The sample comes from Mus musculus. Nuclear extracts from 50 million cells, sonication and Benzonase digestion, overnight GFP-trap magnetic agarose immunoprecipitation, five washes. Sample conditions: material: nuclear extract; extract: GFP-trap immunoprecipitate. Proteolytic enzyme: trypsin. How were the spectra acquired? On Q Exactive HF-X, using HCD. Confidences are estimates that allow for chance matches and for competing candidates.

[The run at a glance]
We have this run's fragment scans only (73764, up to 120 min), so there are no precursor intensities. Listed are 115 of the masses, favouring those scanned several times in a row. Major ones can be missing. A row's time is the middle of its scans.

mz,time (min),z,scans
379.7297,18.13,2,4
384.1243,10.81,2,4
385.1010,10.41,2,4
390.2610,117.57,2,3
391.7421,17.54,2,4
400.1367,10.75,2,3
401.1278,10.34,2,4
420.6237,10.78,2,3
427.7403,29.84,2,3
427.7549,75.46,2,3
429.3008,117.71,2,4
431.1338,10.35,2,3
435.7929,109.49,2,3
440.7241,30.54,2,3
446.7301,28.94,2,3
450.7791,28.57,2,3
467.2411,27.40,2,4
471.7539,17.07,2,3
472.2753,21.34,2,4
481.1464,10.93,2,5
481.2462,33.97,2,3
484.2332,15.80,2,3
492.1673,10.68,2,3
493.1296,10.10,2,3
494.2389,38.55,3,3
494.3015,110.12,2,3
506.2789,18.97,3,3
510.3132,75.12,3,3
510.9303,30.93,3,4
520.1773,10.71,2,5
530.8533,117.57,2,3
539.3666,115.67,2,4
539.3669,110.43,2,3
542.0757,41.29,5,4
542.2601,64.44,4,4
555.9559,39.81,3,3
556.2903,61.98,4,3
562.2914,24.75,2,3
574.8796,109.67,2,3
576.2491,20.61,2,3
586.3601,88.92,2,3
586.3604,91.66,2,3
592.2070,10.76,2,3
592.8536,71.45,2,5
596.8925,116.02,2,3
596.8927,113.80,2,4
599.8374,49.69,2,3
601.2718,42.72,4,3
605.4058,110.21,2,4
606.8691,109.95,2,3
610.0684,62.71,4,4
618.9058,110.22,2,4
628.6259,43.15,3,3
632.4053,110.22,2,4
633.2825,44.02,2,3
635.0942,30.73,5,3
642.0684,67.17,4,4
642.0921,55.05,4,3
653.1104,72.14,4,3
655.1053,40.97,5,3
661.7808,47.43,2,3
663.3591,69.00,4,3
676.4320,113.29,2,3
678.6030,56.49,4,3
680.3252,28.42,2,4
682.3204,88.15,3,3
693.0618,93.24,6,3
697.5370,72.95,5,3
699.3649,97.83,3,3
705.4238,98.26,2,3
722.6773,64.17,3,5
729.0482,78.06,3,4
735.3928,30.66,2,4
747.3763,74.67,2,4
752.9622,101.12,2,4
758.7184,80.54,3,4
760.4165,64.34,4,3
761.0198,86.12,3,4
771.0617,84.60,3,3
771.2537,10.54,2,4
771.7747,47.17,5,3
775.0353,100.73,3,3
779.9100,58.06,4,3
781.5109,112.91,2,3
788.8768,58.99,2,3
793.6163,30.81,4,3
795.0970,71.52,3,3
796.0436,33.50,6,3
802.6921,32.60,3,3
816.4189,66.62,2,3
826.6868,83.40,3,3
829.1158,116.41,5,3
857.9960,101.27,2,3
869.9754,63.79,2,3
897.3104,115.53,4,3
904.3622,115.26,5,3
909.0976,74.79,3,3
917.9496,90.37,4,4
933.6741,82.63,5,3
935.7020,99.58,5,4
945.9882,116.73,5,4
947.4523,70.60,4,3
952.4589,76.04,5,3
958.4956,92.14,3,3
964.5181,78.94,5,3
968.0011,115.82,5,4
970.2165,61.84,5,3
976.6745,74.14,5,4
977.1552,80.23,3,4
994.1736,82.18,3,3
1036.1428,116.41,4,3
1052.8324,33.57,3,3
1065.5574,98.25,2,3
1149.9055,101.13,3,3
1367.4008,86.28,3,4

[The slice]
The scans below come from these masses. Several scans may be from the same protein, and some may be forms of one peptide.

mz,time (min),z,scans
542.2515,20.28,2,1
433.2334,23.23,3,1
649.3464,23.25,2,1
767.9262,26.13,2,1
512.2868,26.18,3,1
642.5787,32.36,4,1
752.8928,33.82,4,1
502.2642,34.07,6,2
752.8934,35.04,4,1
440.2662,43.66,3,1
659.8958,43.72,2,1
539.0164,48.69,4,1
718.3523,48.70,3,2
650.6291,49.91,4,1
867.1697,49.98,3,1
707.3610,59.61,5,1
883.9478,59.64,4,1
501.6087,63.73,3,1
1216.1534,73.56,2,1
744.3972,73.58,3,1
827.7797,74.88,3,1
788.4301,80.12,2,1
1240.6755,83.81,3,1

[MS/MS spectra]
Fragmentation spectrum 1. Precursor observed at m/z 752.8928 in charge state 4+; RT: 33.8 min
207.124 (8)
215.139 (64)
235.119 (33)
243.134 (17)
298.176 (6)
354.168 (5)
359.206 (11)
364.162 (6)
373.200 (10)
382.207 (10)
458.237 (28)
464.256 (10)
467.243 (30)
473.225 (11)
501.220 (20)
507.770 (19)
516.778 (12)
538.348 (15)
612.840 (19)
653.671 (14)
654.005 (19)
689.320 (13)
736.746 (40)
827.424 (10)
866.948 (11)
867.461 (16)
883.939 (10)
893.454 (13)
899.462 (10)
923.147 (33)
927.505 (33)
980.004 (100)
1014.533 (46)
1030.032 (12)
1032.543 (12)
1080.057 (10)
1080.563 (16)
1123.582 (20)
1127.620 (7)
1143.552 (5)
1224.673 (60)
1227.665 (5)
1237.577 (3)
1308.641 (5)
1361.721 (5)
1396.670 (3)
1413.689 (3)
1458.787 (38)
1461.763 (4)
Putative IDs:
* EIAKSPHSTVPEHHPHPISPYEHLLR | 99%
Assigned peaks:
* 538.348 = y4
* 927.505 = y7
* 464.256 = y7++
* 1014.533 = y8
* 507.770 = y8++
* 1127.620 = y9
* 1224.673 = y10
* 612.840 = y10++
* 1361.721 = y11
* 1458.787 = y12
* 866.948 = y14++
* 980.004 = y16++
* 653.671 = y16+++
* 1080.057 = y18++
* 1123.582 = y19++
* 827.424 = y21+++
* 243.134 = b2
* 382.207 = b7++
* 373.200 = b7-H2O++
* 467.243 = b9-H2O++
* 1032.543 = b10-H2O
* 516.778 = b10-H2O++
* 1396.670 = b13-NH3
* 883.939 = b16-H2O++
* 215.139 = a2
* 207.124 = int. PH-CO
* 235.119 = int. PH
* 298.176 = int. TVP
* 364.162 = int. PEH
* 501.220 = int. PEHH
* 654.005 = y16+++ isotope
* 1080.563 = y18++ isotope

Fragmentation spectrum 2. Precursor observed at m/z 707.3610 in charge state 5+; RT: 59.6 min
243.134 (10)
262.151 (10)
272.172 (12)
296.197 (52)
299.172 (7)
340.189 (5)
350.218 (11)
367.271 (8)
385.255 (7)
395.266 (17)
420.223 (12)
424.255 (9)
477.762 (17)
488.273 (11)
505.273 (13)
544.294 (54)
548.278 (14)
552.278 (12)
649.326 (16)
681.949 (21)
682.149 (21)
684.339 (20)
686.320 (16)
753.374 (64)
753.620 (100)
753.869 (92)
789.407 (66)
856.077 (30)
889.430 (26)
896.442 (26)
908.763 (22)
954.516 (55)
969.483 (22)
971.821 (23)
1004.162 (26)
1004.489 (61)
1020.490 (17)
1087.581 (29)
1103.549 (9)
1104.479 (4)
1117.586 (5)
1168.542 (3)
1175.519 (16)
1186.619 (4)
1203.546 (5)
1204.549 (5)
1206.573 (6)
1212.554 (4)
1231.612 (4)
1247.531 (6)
Putative IDs:
* GAPVVVPELGKPRQS(ph)PLTYEDHGAPFTSHLPR | 65%
* GAPVVVPELGKPRQSPLTY(ph)EDHGAPFTSHLPR | 5%
* anything else | 30%
Assigned peaks (best match):
* 272.172 = y2
* 385.255 = y3
* 954.516 = y8
* 477.762 = y8++
* 969.483 = y17++
* 1004.162 = y26+++
* 424.255 = b5
* 1004.489 = b28+++
* 789.407 = b15-H2O++
* 296.197 = int. PVV
* 340.189 = int. PEL
* 395.266 = int. PVVV

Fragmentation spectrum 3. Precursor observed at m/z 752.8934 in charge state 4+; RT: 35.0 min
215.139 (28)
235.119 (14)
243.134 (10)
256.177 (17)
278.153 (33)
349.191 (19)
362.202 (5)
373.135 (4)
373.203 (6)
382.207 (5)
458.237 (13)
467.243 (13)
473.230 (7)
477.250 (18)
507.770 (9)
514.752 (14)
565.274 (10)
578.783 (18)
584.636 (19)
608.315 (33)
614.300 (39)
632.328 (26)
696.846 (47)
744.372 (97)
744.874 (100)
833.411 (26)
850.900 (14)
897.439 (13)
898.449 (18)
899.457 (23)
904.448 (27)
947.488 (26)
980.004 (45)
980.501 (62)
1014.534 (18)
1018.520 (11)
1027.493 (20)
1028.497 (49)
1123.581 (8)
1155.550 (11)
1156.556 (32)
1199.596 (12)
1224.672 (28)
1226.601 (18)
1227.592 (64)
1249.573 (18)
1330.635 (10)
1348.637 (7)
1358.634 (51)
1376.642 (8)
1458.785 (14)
Same precursor as scan 1. The peaks in common include scan 1's b2, b7++, y8, y8++, y10, y12, y16++ and y19++.
Putative IDs:
* EIAKSPHSTVPEHHPHPISPYEHLLR | 60%
* anything else | 40%
Assigned peaks:
* 1014.534 = y8
* 507.770 = y8++
* 1224.672 = y10
* 1458.785 = y12
* 980.004 = y16++
* 1123.581 = y19++
* 243.134 = b2
* 382.207 = b7++
* 373.203 = b7-H2O++
* 833.411 = b8-NH3
* 467.243 = b9-H2O++
* 1227.592 = b22-NH3++
* 215.139 = a2
* 980.501 = y16++ isotope

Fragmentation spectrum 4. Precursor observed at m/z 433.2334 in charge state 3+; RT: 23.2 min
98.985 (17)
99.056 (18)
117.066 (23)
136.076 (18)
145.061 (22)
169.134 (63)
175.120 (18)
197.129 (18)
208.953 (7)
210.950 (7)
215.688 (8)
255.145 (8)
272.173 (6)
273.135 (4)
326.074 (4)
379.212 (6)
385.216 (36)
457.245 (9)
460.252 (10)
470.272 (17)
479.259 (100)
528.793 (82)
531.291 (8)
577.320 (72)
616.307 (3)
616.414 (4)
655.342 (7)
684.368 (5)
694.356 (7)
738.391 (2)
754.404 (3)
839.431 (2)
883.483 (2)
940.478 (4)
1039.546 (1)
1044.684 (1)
Putative IDs:
* GSPVTTREPTPR | 99%
Assigned peaks:
* 175.120 = y1
* 272.173 = y2
* 470.272 = y4
* 479.259 = y8++
* 528.793 = y9++
* 577.320 = y10++
* 385.216 = y10+++
* 145.061 = b2
* 255.145 = y2-NH3
* 738.391 = y6-NH3
* 839.431 = y7-NH3
* 940.478 = y8-NH3
* 1039.546 = y9-NH3
* 117.066 = a2
* 169.134 = int. PV-CO
* 197.129 = int. PV
* 684.368 = int. PVTTRE

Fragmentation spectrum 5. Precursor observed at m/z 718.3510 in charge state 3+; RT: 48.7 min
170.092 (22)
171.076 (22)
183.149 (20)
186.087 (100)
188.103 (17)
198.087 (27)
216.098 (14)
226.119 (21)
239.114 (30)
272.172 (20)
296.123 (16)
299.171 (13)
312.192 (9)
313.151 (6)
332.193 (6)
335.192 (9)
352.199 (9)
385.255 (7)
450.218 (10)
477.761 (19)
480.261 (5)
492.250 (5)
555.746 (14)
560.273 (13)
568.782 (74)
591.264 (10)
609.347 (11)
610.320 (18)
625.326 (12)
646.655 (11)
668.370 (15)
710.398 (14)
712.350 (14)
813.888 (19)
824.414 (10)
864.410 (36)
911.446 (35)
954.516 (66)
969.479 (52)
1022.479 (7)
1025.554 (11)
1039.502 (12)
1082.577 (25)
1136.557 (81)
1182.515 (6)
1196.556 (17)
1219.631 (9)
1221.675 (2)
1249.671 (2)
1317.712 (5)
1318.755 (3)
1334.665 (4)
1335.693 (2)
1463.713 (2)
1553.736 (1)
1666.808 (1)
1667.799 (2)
Putative IDs:
* QSPLTYEDHGAPFTSHLPR | 99%
Assigned peaks:
* 272.172 = y2
* 385.255 = y3
* 609.347 = y5
* 710.398 = y6
* 954.516 = y8
* 477.761 = y8++
* 1025.554 = y9
* 1082.577 = y10
* 1219.631 = y11
* 610.320 = y11++
* 1334.665 = y12
* 1463.713 = y13
* 813.888 = y14++
* 864.410 = y15++
* 969.479 = y17++
* 646.655 = y17+++
* 216.098 = b2
* 313.151 = b3
* 198.087 = b2-H2O
* 296.123 = b3-NH3
* 555.746 = b10-H2O++
* 1182.515 = b11-NH3
* 591.264 = b11-H2O++
* 188.103 = a2
* 712.350 = precursor-H2O+++
* 226.119 = int. GAP
* 312.192 = int. PLT

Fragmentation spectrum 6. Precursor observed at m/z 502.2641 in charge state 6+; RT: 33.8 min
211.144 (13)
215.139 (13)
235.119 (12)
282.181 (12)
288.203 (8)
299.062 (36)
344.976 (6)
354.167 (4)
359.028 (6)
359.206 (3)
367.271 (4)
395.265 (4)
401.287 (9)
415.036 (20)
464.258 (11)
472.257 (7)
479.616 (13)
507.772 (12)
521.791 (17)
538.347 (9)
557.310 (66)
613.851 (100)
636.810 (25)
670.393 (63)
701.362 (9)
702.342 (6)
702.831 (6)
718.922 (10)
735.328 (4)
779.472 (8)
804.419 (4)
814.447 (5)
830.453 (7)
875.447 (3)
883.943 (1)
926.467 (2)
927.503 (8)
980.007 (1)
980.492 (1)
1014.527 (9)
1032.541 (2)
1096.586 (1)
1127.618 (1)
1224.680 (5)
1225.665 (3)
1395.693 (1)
Same neutral mass as scan 1, in a different charge state and at about the same time. The peaks in common include scan 1's y4, y7, y7++, y8, y8++, y9, y10 and y16++.
Putative IDs:
* EIAKSPHSTVPEHHPHPISPYEHLLR | 90%
Assigned peaks:
* 288.203 = y2
* 401.287 = y3
* 538.347 = y4
* 830.453 = y6
* 927.503 = y7
* 464.258 = y7++
* 1014.527 = y8
* 507.772 = y8++
* 1127.618 = y9
* 1224.680 = y10
* 980.007 = y16++
* 1032.541 = b10-H2O
* 1395.693 = b13-H2O
* 883.943 = b16-H2O++
* 215.139 = a2

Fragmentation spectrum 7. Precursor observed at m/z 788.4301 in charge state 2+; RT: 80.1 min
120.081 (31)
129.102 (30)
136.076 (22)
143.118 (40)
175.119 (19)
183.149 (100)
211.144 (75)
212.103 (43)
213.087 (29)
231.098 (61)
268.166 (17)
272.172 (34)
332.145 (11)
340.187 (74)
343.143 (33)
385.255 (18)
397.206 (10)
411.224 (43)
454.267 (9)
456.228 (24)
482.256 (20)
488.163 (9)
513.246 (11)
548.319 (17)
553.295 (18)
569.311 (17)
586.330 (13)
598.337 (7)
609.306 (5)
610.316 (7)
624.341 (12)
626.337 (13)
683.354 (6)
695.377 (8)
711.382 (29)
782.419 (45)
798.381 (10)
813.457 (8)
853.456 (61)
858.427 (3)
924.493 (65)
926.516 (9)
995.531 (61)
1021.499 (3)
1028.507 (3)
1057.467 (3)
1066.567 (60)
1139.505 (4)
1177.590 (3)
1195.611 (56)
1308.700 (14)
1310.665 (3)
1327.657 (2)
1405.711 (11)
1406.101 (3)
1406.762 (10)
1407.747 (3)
Putative IDs:
* GIPLEAAAAAYYLPR | 99%
Assigned peaks:
* 175.119 = y1
* 272.172 = y2
* 385.255 = y3
* 548.319 = y4
* 711.382 = y5
* 782.419 = y6
* 853.456 = y7
* 924.493 = y8
* 995.531 = y9
* 1066.567 = y10
* 1195.611 = y11
* 1308.700 = y12
* 268.166 = b3
* 1177.590 = y11-H2O
* 143.118 = a2
* 183.149 = int. IP-CO
* 211.144 = int. IP
* 340.187 = int. PLE
* 411.224 = int. PLEA
* 553.295 = int. PLEAAA
* 136.076 = Y immonium

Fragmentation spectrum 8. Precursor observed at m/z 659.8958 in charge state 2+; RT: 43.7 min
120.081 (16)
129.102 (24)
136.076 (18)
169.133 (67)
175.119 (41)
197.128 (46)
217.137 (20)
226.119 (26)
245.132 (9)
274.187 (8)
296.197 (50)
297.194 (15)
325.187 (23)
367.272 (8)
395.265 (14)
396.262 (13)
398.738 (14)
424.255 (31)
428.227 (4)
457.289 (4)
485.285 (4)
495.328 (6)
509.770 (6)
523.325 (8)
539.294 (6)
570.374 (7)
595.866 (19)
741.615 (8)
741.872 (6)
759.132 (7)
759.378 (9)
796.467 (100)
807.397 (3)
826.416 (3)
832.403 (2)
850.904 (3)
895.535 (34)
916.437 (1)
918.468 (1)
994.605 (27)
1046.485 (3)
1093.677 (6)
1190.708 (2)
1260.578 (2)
Putative IDs:
* GAPVVVPELGKPR | 99%
Assigned peaks:
* 175.119 = y1
* 457.289 = y4
* 570.374 = y5
* 796.467 = y7
* 398.738 = y7++
* 895.535 = y8
* 994.605 = y9
* 1093.677 = y10
* 595.866 = y11++
* 226.119 = b3
* 325.187 = b4
* 424.255 = b5
* 523.325 = b6
* 297.194 = a4
* 396.262 = a5
* 495.328 = a6
* 169.133 = int. PV-CO
* 197.128 = int. PV
* 296.197 = int. PVV
* 395.265 = int. PVVV

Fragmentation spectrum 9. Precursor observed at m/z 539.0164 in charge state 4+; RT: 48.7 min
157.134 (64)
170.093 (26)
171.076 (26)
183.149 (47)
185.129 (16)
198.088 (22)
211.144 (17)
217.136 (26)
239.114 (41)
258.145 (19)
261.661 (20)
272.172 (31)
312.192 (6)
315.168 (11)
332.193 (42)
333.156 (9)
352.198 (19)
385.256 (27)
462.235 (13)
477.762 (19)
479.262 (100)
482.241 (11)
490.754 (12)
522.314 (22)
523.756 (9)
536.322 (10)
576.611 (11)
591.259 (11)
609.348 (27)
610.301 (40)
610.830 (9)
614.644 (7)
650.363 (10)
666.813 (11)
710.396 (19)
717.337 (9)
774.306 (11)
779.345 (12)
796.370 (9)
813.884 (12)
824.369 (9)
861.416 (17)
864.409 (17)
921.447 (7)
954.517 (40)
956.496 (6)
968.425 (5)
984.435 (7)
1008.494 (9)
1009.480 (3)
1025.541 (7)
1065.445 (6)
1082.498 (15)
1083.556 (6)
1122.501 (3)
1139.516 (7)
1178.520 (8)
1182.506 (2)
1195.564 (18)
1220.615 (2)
The same neutral mass as scan 5, at another charge and at about the same time. The peaks in common include that scan's y2, y3, y5, y6, y8, y8++, y14++ and y15++.
Putative IDs:
* QSPLTYEDHGAPFTSHLPR | 99%
Assigned peaks:
* 272.172 = y2
* 385.256 = y3
* 522.314 = y4
* 261.661 = y4++
* 609.348 = y5
* 710.396 = y6
* 954.517 = y8
* 477.762 = y8++
* 813.884 = y14++
* 864.409 = y15++
* 576.611 = y15+++
* 198.088 = b2-H2O
* 1182.506 = b11-NH3
* 591.259 = b11-H2O++
* 312.192 = int. PLT

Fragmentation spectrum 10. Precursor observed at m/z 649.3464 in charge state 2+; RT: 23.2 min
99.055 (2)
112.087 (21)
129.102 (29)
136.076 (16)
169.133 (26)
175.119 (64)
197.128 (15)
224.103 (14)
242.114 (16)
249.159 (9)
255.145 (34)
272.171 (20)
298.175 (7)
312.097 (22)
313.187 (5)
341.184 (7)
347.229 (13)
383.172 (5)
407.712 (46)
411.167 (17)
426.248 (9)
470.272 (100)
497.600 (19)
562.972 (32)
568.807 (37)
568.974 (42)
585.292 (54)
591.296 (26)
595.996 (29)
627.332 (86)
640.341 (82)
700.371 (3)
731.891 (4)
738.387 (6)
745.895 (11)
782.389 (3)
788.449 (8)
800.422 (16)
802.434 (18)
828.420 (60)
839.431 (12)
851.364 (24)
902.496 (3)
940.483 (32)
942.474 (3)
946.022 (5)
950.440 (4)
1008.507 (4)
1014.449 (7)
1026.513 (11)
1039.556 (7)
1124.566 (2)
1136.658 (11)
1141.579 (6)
The same neutral mass as scan 4, at another charge and at about the same time. Shared peaks include that scan's y1, y2 and y4.
Putative IDs:
* GSPVTTREPTPR | 90%
Assigned peaks:
* 175.119 = y1
* 272.171 = y2
* 470.272 = y4
* 242.114 = b3
* 341.184 = b4
* 828.420 = b8
* 1026.513 = b10
* 255.145 = y2-NH3
* 738.387 = y6-NH3
* 839.431 = y7-NH3
* 940.483 = y8-NH3
* 1039.556 = y9-NH3
* 568.807 = y10-NH3++
* 224.103 = b3-H2O
* 1008.507 = b10-H2O
* 313.187 = a4
* 800.422 = a8
* 640.341 = precursor-H2O++
* 169.133 = int. PV-CO
* 197.128 = int. PV
* 298.175 = int. PVT
* 112.087 = R-NH3 immonium

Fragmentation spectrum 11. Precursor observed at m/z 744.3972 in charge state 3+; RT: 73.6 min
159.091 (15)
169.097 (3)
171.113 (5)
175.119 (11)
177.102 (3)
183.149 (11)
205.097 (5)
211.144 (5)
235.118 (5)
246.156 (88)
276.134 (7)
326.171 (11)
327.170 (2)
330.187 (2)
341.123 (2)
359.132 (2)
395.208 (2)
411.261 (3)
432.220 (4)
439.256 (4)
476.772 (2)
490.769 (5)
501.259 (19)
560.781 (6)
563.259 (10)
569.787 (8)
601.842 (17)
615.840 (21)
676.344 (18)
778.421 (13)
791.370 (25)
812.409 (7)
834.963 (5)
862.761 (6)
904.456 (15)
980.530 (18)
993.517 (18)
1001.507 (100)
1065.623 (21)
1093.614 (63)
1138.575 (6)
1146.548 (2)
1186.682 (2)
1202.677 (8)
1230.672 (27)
Putative IDs:
* IGSPGRPFPALHPLDIMADAR | 99%
Assigned peaks:
* 175.119 = y1
* 246.156 = y2
* 432.220 = y4
* 563.259 = y5
* 676.344 = y6
* 791.370 = y7
* 904.456 = y8
* 1001.507 = y9
* 501.259 = y9++
* 1138.575 = y10
* 569.787 = y10++
* 171.113 = b2
* 980.530 = b10
* 490.769 = b10++
* 1093.614 = b11
* 1230.672 = b12
* 615.840 = b12++
* 778.421 = b15++
* 834.963 = b16++
* 993.517 = b19++
* 560.781 = y10-H2O++
* 1065.623 = a11
* 1202.677 = a12
* 169.097 = int. PA
* 183.149 = int. PL-CO
* 211.144 = int. PL
* 235.118 = int. HP
* 326.171 = int. PLD
* 439.256 = int. PLDI

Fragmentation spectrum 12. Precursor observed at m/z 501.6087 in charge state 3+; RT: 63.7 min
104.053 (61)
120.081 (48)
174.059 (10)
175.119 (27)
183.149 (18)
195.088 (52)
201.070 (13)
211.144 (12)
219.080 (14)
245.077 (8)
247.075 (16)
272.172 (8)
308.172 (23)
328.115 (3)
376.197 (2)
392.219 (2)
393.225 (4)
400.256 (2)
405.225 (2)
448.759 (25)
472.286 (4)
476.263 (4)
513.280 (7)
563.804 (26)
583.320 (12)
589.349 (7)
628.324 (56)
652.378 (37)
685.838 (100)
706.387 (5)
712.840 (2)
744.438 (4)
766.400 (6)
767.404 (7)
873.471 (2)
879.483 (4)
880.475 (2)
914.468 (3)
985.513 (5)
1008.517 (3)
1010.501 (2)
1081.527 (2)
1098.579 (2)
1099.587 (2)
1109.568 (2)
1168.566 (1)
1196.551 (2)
Putative IDs:
* GHIPLAFDPT(-h2o)SIPR | 75%
* GHIPLAFDPTS(-h2o)IPR | 10%
* anything else | 15%
Assigned peaks (best match):
* 175.119 = y1
* 272.172 = y2
* 472.286 = y4
* 652.378 = y6
* 767.404 = y7
* 914.468 = y8
* 985.513 = y9
* 195.088 = b2
* 308.172 = b3
* 405.225 = b4
* 589.349 = b6
* 120.081 = F immonium

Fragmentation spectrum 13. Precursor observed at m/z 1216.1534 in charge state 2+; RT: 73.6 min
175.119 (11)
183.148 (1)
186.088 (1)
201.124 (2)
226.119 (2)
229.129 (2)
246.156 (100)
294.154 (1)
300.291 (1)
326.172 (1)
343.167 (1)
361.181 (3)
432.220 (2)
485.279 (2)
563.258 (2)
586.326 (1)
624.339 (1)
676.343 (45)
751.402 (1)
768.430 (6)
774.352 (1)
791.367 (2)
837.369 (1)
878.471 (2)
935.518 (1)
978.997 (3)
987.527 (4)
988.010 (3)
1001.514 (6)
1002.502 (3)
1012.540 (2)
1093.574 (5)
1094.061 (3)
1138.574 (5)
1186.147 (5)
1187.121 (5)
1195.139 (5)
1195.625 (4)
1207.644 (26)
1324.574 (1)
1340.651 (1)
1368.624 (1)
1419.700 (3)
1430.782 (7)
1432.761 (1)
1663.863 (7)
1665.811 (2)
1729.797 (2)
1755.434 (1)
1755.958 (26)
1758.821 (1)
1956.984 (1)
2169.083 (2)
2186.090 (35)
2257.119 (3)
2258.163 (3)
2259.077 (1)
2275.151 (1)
Relative to scan 11, the neutral mass is about 200.12 Da heavier. Recurring here: that scan's y1, y2, y4, y5, y6, y7, y9 and y10. Shifted by that mass, divided by the ion's charge: that scan's b12 to 1430.782 (b14 here), b15++ to 878.471 (b17++ here), b19++ to 1093.574 (b21++ here).
Putative IDs:
* SIIGSPGRPFPALHPLDIMADAR | 99%
Assigned peaks:
* 175.119 = y1
* 246.156 = y2
* 361.181 = y3
* 432.220 = y4
* 563.258 = y5
* 676.343 = y6
* 791.367 = y7
* 1001.514 = y9
* 1138.574 = y10
* 1663.863 = y15
* 987.527 = y18++
* 201.124 = b2
* 768.430 = b8
* 1012.540 = b10
* 1430.782 = b14
* 1755.958 = b17
* 878.471 = b17++
* 1093.574 = b21++
* 229.129 = y2-NH3
* 343.167 = y3-H2O
* 774.352 = y7-NH3
* 1956.984 = y18-NH3
* 978.997 = y18-NH3++
* 751.402 = b8-NH3
* 2169.083 = b21-NH3
* 1207.644 = precursor-NH3++
* 326.172 = int. PLD

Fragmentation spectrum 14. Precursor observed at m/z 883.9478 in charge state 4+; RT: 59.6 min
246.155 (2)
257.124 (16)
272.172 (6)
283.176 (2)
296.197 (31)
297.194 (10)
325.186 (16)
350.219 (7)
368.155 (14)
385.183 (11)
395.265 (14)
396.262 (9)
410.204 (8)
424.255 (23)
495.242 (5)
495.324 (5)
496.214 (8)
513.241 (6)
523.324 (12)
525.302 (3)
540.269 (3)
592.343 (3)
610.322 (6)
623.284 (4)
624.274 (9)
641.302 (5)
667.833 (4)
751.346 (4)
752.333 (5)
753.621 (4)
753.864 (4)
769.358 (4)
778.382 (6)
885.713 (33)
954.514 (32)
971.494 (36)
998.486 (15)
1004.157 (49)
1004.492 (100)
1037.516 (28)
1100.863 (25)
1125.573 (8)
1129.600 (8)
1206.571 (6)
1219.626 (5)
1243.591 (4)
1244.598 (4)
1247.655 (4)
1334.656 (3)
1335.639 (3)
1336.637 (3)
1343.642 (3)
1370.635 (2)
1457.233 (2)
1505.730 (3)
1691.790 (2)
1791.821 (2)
Against scan 5, the neutral mass is about 1379.73 Da heavier. Recurring here: that scan's y2, y8, y11, y11++ and y12.
Putative IDs:
* GAPVVVPELGKPRQS(ph)PLTYEDHGAPFTSHLPR | 55%
* GAPVVVPELGKPRQSPLTY(ph)EDHGAPFTSHLPR | 20%
* GAPVVVPELGKPRQSPLT(ph)YEDHGAPFTSHLPR | 5%
* anything else | 20%
Assigned peaks (best match):
* 272.172 = y2
* 954.514 = y8
* 1219.626 = y11
* 610.322 = y11++
* 1334.656 = y12
* 667.833 = y12++
* 1243.591 = y21++
* 1505.730 = y26++
* 1004.157 = y26+++
* 325.186 = b4
* 424.255 = b5
* 523.324 = b6
* 1004.492 = b28+++
* 297.194 = a4
* 396.262 = a5
* 283.176 = int. GKP
* 296.197 = int. PVV
* 395.265 = int. PVVV
* 525.302 = int. PELGK

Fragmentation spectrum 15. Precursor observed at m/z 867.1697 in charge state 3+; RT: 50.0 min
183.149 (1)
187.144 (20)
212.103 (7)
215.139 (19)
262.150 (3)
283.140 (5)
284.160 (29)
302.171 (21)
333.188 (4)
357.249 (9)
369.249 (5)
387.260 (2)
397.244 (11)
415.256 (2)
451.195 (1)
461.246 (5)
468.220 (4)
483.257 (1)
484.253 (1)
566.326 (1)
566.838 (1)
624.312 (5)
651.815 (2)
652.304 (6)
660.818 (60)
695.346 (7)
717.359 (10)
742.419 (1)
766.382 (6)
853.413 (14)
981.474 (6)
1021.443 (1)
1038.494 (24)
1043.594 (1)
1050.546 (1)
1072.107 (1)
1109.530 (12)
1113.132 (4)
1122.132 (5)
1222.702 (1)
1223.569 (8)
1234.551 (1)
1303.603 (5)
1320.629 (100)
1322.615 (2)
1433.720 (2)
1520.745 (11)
Putative IDs:
* RTPELPLAPRPLKEGSITQGTPLK | 60%
* anything else | 40%
Assigned peaks:
* 357.249 = y3
* 484.253 = b4
* 566.326 = b10++
* 1122.132 = b21++
* 1113.132 = b21-H2O++

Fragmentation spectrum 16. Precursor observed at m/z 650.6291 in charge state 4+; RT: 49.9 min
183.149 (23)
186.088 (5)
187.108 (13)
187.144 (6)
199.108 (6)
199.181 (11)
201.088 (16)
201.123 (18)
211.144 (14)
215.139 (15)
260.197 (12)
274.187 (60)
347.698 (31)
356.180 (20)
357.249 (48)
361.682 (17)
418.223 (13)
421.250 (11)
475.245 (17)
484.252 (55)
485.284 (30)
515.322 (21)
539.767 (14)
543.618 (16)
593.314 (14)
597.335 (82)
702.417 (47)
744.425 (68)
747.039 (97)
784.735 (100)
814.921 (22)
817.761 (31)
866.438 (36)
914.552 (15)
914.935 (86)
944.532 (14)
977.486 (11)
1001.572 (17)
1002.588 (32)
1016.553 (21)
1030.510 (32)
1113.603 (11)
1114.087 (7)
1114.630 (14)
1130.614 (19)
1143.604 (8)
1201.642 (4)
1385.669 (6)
Putative IDs:
* RTPELPLAPRPLKEGSITQGTPLK | 90%
Assigned peaks:
* 260.197 = y2
* 357.249 = y3
* 515.322 = y5
* 744.425 = y7
* 1001.572 = y10
* 1130.614 = y11
* 484.252 = b4
* 597.335 = b5
* 347.698 = b6++
* 1114.630 = b10-NH3

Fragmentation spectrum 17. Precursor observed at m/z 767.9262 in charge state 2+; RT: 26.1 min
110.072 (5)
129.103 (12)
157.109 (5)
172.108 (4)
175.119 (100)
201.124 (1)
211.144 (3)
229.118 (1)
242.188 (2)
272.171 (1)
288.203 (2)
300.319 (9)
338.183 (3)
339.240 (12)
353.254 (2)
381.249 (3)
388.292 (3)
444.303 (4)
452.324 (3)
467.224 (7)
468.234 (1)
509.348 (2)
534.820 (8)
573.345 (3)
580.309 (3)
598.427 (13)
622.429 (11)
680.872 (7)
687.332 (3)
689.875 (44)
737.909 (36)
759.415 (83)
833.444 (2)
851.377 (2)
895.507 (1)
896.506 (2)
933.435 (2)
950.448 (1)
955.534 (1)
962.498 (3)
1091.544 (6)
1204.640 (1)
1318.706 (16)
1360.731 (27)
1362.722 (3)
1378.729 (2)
Putative IDs:
* SIHEIPREELRR | 99%
Assigned peaks:
* 175.119 = y1
* 444.303 = y3
* 573.345 = y4
* 955.534 = y7
* 534.820 = y8++
* 201.124 = b2
* 338.183 = b3
* 467.224 = b4
* 580.309 = b5
* 962.498 = b8
* 1091.544 = b9
* 1204.640 = b10
* 1360.731 = b11
* 680.872 = b11++
* 157.109 = y1-H2O
* 759.415 = precursor-NH3++
* 211.144 = int. IP
* 110.072 = H immonium

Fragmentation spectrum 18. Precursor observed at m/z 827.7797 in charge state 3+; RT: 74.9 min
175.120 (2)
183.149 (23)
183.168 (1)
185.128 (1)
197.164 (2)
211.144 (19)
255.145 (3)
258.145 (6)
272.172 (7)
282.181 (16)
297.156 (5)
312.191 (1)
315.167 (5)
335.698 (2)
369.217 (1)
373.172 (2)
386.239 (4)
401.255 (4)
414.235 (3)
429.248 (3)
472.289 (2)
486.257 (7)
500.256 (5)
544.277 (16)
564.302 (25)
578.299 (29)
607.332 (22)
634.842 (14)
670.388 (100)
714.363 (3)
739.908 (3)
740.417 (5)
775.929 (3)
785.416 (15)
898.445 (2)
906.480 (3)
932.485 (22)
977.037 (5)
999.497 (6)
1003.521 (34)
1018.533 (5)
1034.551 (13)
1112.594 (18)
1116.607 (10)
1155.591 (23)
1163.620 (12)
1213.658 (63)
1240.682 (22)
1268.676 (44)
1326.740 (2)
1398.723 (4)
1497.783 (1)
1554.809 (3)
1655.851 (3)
Putative IDs:
* GVTGVDLYRGHIPLAFDPTSIPR | 99%
Assigned peaks:
* 175.120 = y1
* 272.172 = y2
* 472.289 = y4
* 670.388 = y6
* 335.698 = y6++
* 785.416 = y7
* 932.485 = y8
* 1003.521 = y9
* 1116.607 = y10
* 1213.658 = y11
* 607.332 = y11++
* 1326.740 = y12
* 977.037 = y17++
* 1034.551 = y18++
* 1112.594 = y20++
* 258.145 = b3
* 315.167 = b4
* 414.235 = b5
* 1018.533 = b10
* 1155.591 = b11
* 578.299 = b11++
* 1268.676 = b12
* 634.842 = b12++
* 739.908 = b14++
* 906.480 = b17++
* 255.145 = y2-NH3
* 297.156 = b4-H2O
* 386.239 = a5
* 1240.682 = a12
* 183.149 = int. IP-CO
* 185.128 = int. LA
* 211.144 = int. IP
* 282.181 = int. PLA
* 373.172 = int. TGVD
* 429.248 = int. PLAF
* 544.277 = int. PLAFD
* 740.417 = b14++ isotope

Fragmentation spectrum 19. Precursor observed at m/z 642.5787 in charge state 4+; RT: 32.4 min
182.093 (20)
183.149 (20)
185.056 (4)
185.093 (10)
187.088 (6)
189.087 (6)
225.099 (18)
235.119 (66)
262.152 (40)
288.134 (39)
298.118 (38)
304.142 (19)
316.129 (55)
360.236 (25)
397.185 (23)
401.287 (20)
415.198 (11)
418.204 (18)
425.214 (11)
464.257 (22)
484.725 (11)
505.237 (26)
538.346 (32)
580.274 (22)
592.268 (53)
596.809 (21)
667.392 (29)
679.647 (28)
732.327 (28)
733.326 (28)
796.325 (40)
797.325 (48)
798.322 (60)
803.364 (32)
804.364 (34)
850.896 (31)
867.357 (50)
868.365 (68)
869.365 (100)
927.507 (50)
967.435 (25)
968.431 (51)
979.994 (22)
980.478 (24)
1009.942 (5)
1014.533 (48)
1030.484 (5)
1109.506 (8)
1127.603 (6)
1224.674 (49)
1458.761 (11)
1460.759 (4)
Compared with scan 6, this peptide measures about 441.26 Da lighter. Recurring here: that scan's y3, y4, y7, y7++, y8, y9, y10 and y16++.
Putative IDs:
* SPHSTVPEHHPHPISPYEHLLR | 99%
Assigned peaks:
* 401.287 = y3
* 538.346 = y4
* 667.392 = y5
* 927.507 = y7
* 464.257 = y7++
* 1014.533 = y8
* 1127.603 = y9
* 1224.674 = y10
* 1458.761 = y12
* 979.994 = y16++
* 185.093 = b2
* 418.204 = b8++
* 1109.506 = b10
* 304.142 = b3-H2O
* 425.214 = int. HSTV

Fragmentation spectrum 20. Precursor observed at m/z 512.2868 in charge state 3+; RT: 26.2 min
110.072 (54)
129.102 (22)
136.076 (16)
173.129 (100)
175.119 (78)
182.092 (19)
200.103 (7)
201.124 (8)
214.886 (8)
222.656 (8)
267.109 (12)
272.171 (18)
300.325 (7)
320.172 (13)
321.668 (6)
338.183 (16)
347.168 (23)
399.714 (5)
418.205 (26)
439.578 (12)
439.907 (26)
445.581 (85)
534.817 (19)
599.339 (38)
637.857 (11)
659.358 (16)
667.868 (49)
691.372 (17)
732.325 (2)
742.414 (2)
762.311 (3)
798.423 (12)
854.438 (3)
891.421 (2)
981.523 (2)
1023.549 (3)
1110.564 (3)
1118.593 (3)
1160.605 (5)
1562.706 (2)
Same neutral mass as scan 17, at another charge and at about the same time. Recurring here: that scan's b2, b3, y1 and y8++.
Putative IDs:
* SIHEIPREELRR | 90%
Assigned peaks:
* 175.119 = y1
* 222.656 = y3++
* 534.817 = y8++
* 599.339 = y9++
* 667.868 = y10++
* 445.581 = y10+++
* 201.124 = b2
* 338.183 = b3
* 320.172 = b3-H2O
* 659.358 = b6-H2O
* 173.129 = a2
* 267.109 = int. HE
* 110.072 = H immonium

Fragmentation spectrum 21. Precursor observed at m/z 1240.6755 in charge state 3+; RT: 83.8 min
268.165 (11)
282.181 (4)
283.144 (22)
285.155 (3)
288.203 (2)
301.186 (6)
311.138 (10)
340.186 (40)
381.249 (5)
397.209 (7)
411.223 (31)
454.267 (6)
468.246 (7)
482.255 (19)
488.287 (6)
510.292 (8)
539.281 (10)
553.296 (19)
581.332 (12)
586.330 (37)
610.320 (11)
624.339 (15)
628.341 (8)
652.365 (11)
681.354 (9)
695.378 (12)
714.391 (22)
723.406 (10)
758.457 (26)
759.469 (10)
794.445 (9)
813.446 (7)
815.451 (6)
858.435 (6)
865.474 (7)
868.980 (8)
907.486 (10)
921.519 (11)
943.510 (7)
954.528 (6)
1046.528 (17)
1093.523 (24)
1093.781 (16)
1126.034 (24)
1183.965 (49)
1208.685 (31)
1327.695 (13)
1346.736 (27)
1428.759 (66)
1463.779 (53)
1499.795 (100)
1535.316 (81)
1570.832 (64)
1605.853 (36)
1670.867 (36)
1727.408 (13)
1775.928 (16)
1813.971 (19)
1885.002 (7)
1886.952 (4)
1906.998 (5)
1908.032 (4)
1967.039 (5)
Putative IDs:
* GIPLEAAAAAYYLPR(me2)HLAPSPTYPHLYPPYLIR | 85%
* anything else | 15%
Assigned peaks:
* 288.203 = y2
* 758.457 = y6
* 921.519 = y7
* 586.330 = y9++
* 815.451 = y13++
* 1813.971 = y15
* 907.486 = y15++
* 1885.002 = y16
* 1208.685 = y20++
* 1346.736 = y22++
* 1463.779 = y24++
* 1605.853 = y28++
* 268.165 = b3
* 381.249 = b4
* 510.292 = b5
* 581.332 = b6
* 652.365 = b7
* 723.406 = b8
* 794.445 = b9
* 865.474 = b10
* 282.181 = int. LAP
* 285.155 = int. AAAA
* 340.186 = int. PLE
* 411.223 = int. PLEA
* 553.296 = int. PLEAAA

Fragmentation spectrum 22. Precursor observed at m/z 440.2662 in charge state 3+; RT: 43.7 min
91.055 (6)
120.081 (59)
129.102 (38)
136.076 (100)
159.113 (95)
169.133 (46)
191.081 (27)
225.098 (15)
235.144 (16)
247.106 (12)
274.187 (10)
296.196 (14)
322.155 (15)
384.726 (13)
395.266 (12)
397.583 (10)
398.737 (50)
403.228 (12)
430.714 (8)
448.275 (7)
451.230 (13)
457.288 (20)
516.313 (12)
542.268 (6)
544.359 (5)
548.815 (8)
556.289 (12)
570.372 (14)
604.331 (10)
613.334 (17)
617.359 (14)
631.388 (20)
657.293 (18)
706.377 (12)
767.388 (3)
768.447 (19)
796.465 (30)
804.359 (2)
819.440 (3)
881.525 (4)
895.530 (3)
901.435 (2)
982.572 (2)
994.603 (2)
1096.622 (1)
Same neutral mass as scan 8, in a different charge state and at about the same time. Shared peaks include scan 8's y4, y5, y7, y7++, y8 and y9.
Putative IDs:
* GAPVVVPELGKPR | 99%
Assigned peaks:
* 457.288 = y4
* 570.372 = y5
* 796.465 = y7
* 398.737 = y7++
* 895.530 = y8
* 448.275 = y8++
* 994.603 = y9
* 397.583 = y11+++
* 631.388 = y12++
Probably mixed in: SVYWENTLHSLKQR, charge 4, m/z 440.98; its peaks: y4 544.359, y6 768.447, y7 881.525, y8 982.572, y9 1096.622

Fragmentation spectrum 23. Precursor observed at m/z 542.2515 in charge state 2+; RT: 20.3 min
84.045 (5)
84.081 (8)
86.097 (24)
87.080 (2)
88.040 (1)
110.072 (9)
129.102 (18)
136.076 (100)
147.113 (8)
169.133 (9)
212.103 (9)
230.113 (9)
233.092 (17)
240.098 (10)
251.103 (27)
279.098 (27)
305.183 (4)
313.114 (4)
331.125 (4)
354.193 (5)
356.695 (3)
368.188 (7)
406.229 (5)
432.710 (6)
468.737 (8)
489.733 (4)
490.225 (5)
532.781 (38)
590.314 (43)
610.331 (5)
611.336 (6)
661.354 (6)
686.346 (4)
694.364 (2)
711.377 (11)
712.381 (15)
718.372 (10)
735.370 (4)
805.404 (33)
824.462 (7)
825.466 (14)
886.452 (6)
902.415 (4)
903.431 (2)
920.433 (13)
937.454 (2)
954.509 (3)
Putative IDs:
* YDSGAPSTGTK | 99%
Assigned peaks:
* 147.113 = y1
* 305.183 = y3
* 406.229 = y4
* 590.314 = y6
* 661.354 = y7
* 718.372 = y8
* 805.404 = y9
* 920.433 = y10
* 279.098 = b2
* 129.102 = y1-H2O
* 902.415 = y10-H2O
* 251.103 = a2
* 331.125 = int. DSGA
* 84.081 = K-NH3 immonium
* 88.040 = D immonium
* 136.076 = Y immonium

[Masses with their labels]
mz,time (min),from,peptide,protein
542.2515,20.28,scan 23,YDSGAPSTGTK,Ncor2
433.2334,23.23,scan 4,GSPVTTREPTPR,Ncor2
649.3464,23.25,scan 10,GSPVTTREPTPR,Ncor2
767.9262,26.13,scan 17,SIHEIPREELRR,Ncor2
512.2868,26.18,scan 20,SIHEIPREELRR,Ncor2
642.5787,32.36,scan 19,SPHSTVPEHHPHPISPYEHLLR,Ncor2
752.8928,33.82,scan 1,EIAKSPHSTVPEHHPHPISPYEHLLR,Ncor2
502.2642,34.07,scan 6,EIAKSPHSTVPEHHPHPISPYEHLLR,Ncor2
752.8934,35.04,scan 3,EIAKSPHSTVPEHHPHPISPYEHLLR (uncertain),"Ncor2, if the peptide is right"
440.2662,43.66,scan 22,GAPVVVPELGKPR,Ncor2
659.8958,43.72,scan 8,GAPVVVPELGKPR,Ncor2
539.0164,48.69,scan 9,QSPLTYEDHGAPFTSHLPR,Ncor2
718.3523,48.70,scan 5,QSPLTYEDHGAPFTSHLPR,Ncor2
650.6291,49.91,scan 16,RTPELPLAPRPLKEGSITQGTPLK,Ncor2
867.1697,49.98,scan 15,RTPELPLAPRPLKEGSITQGTPLK (uncertain),"Ncor2, if the peptide is right"
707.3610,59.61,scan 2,GAPVVVPELGKPRQS(ph)PLTYEDHGAPFTSHLPR (uncertain),"Ncor2, if the peptide is right"
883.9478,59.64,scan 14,GAPVVVPELGKPRQS(ph)PLTYEDHGAPFTSHLPR (uncertain),"Ncor2, if the peptide is right"
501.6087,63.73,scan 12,GHIPLAFDPT(-h2o)SIPR (site uncertain),Ncor2
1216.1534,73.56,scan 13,SIIGSPGRPFPALHPLDIMADAR,Ncor2
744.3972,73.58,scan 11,IGSPGRPFPALHPLDIMADAR,Ncor2
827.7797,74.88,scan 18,GVTGVDLYRGHIPLAFDPTSIPR,Ncor2
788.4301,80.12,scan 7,GIPLEAAAAAYYLPR,Ncor2
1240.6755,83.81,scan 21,GIPLEAAAAAYYLPR(me2)HLAPSPTYPHLYPPYLIR,Ncor2

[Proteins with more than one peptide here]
- Scans 1, 4, 5, 6, 7, 8, 9, 10, 11, 12, 13, 16, 17, 18, 19, 20, 21, 22 and 23: 14 peptides of Nuclear receptor corepressor 2 (Ncor2, Q9WU42). These scans cover residues 1394-1439, 1445-1467, 1495-1538 and 1561-1642 of its 2472 residues. Scans 2, 3, 14 and 15 may belong here too.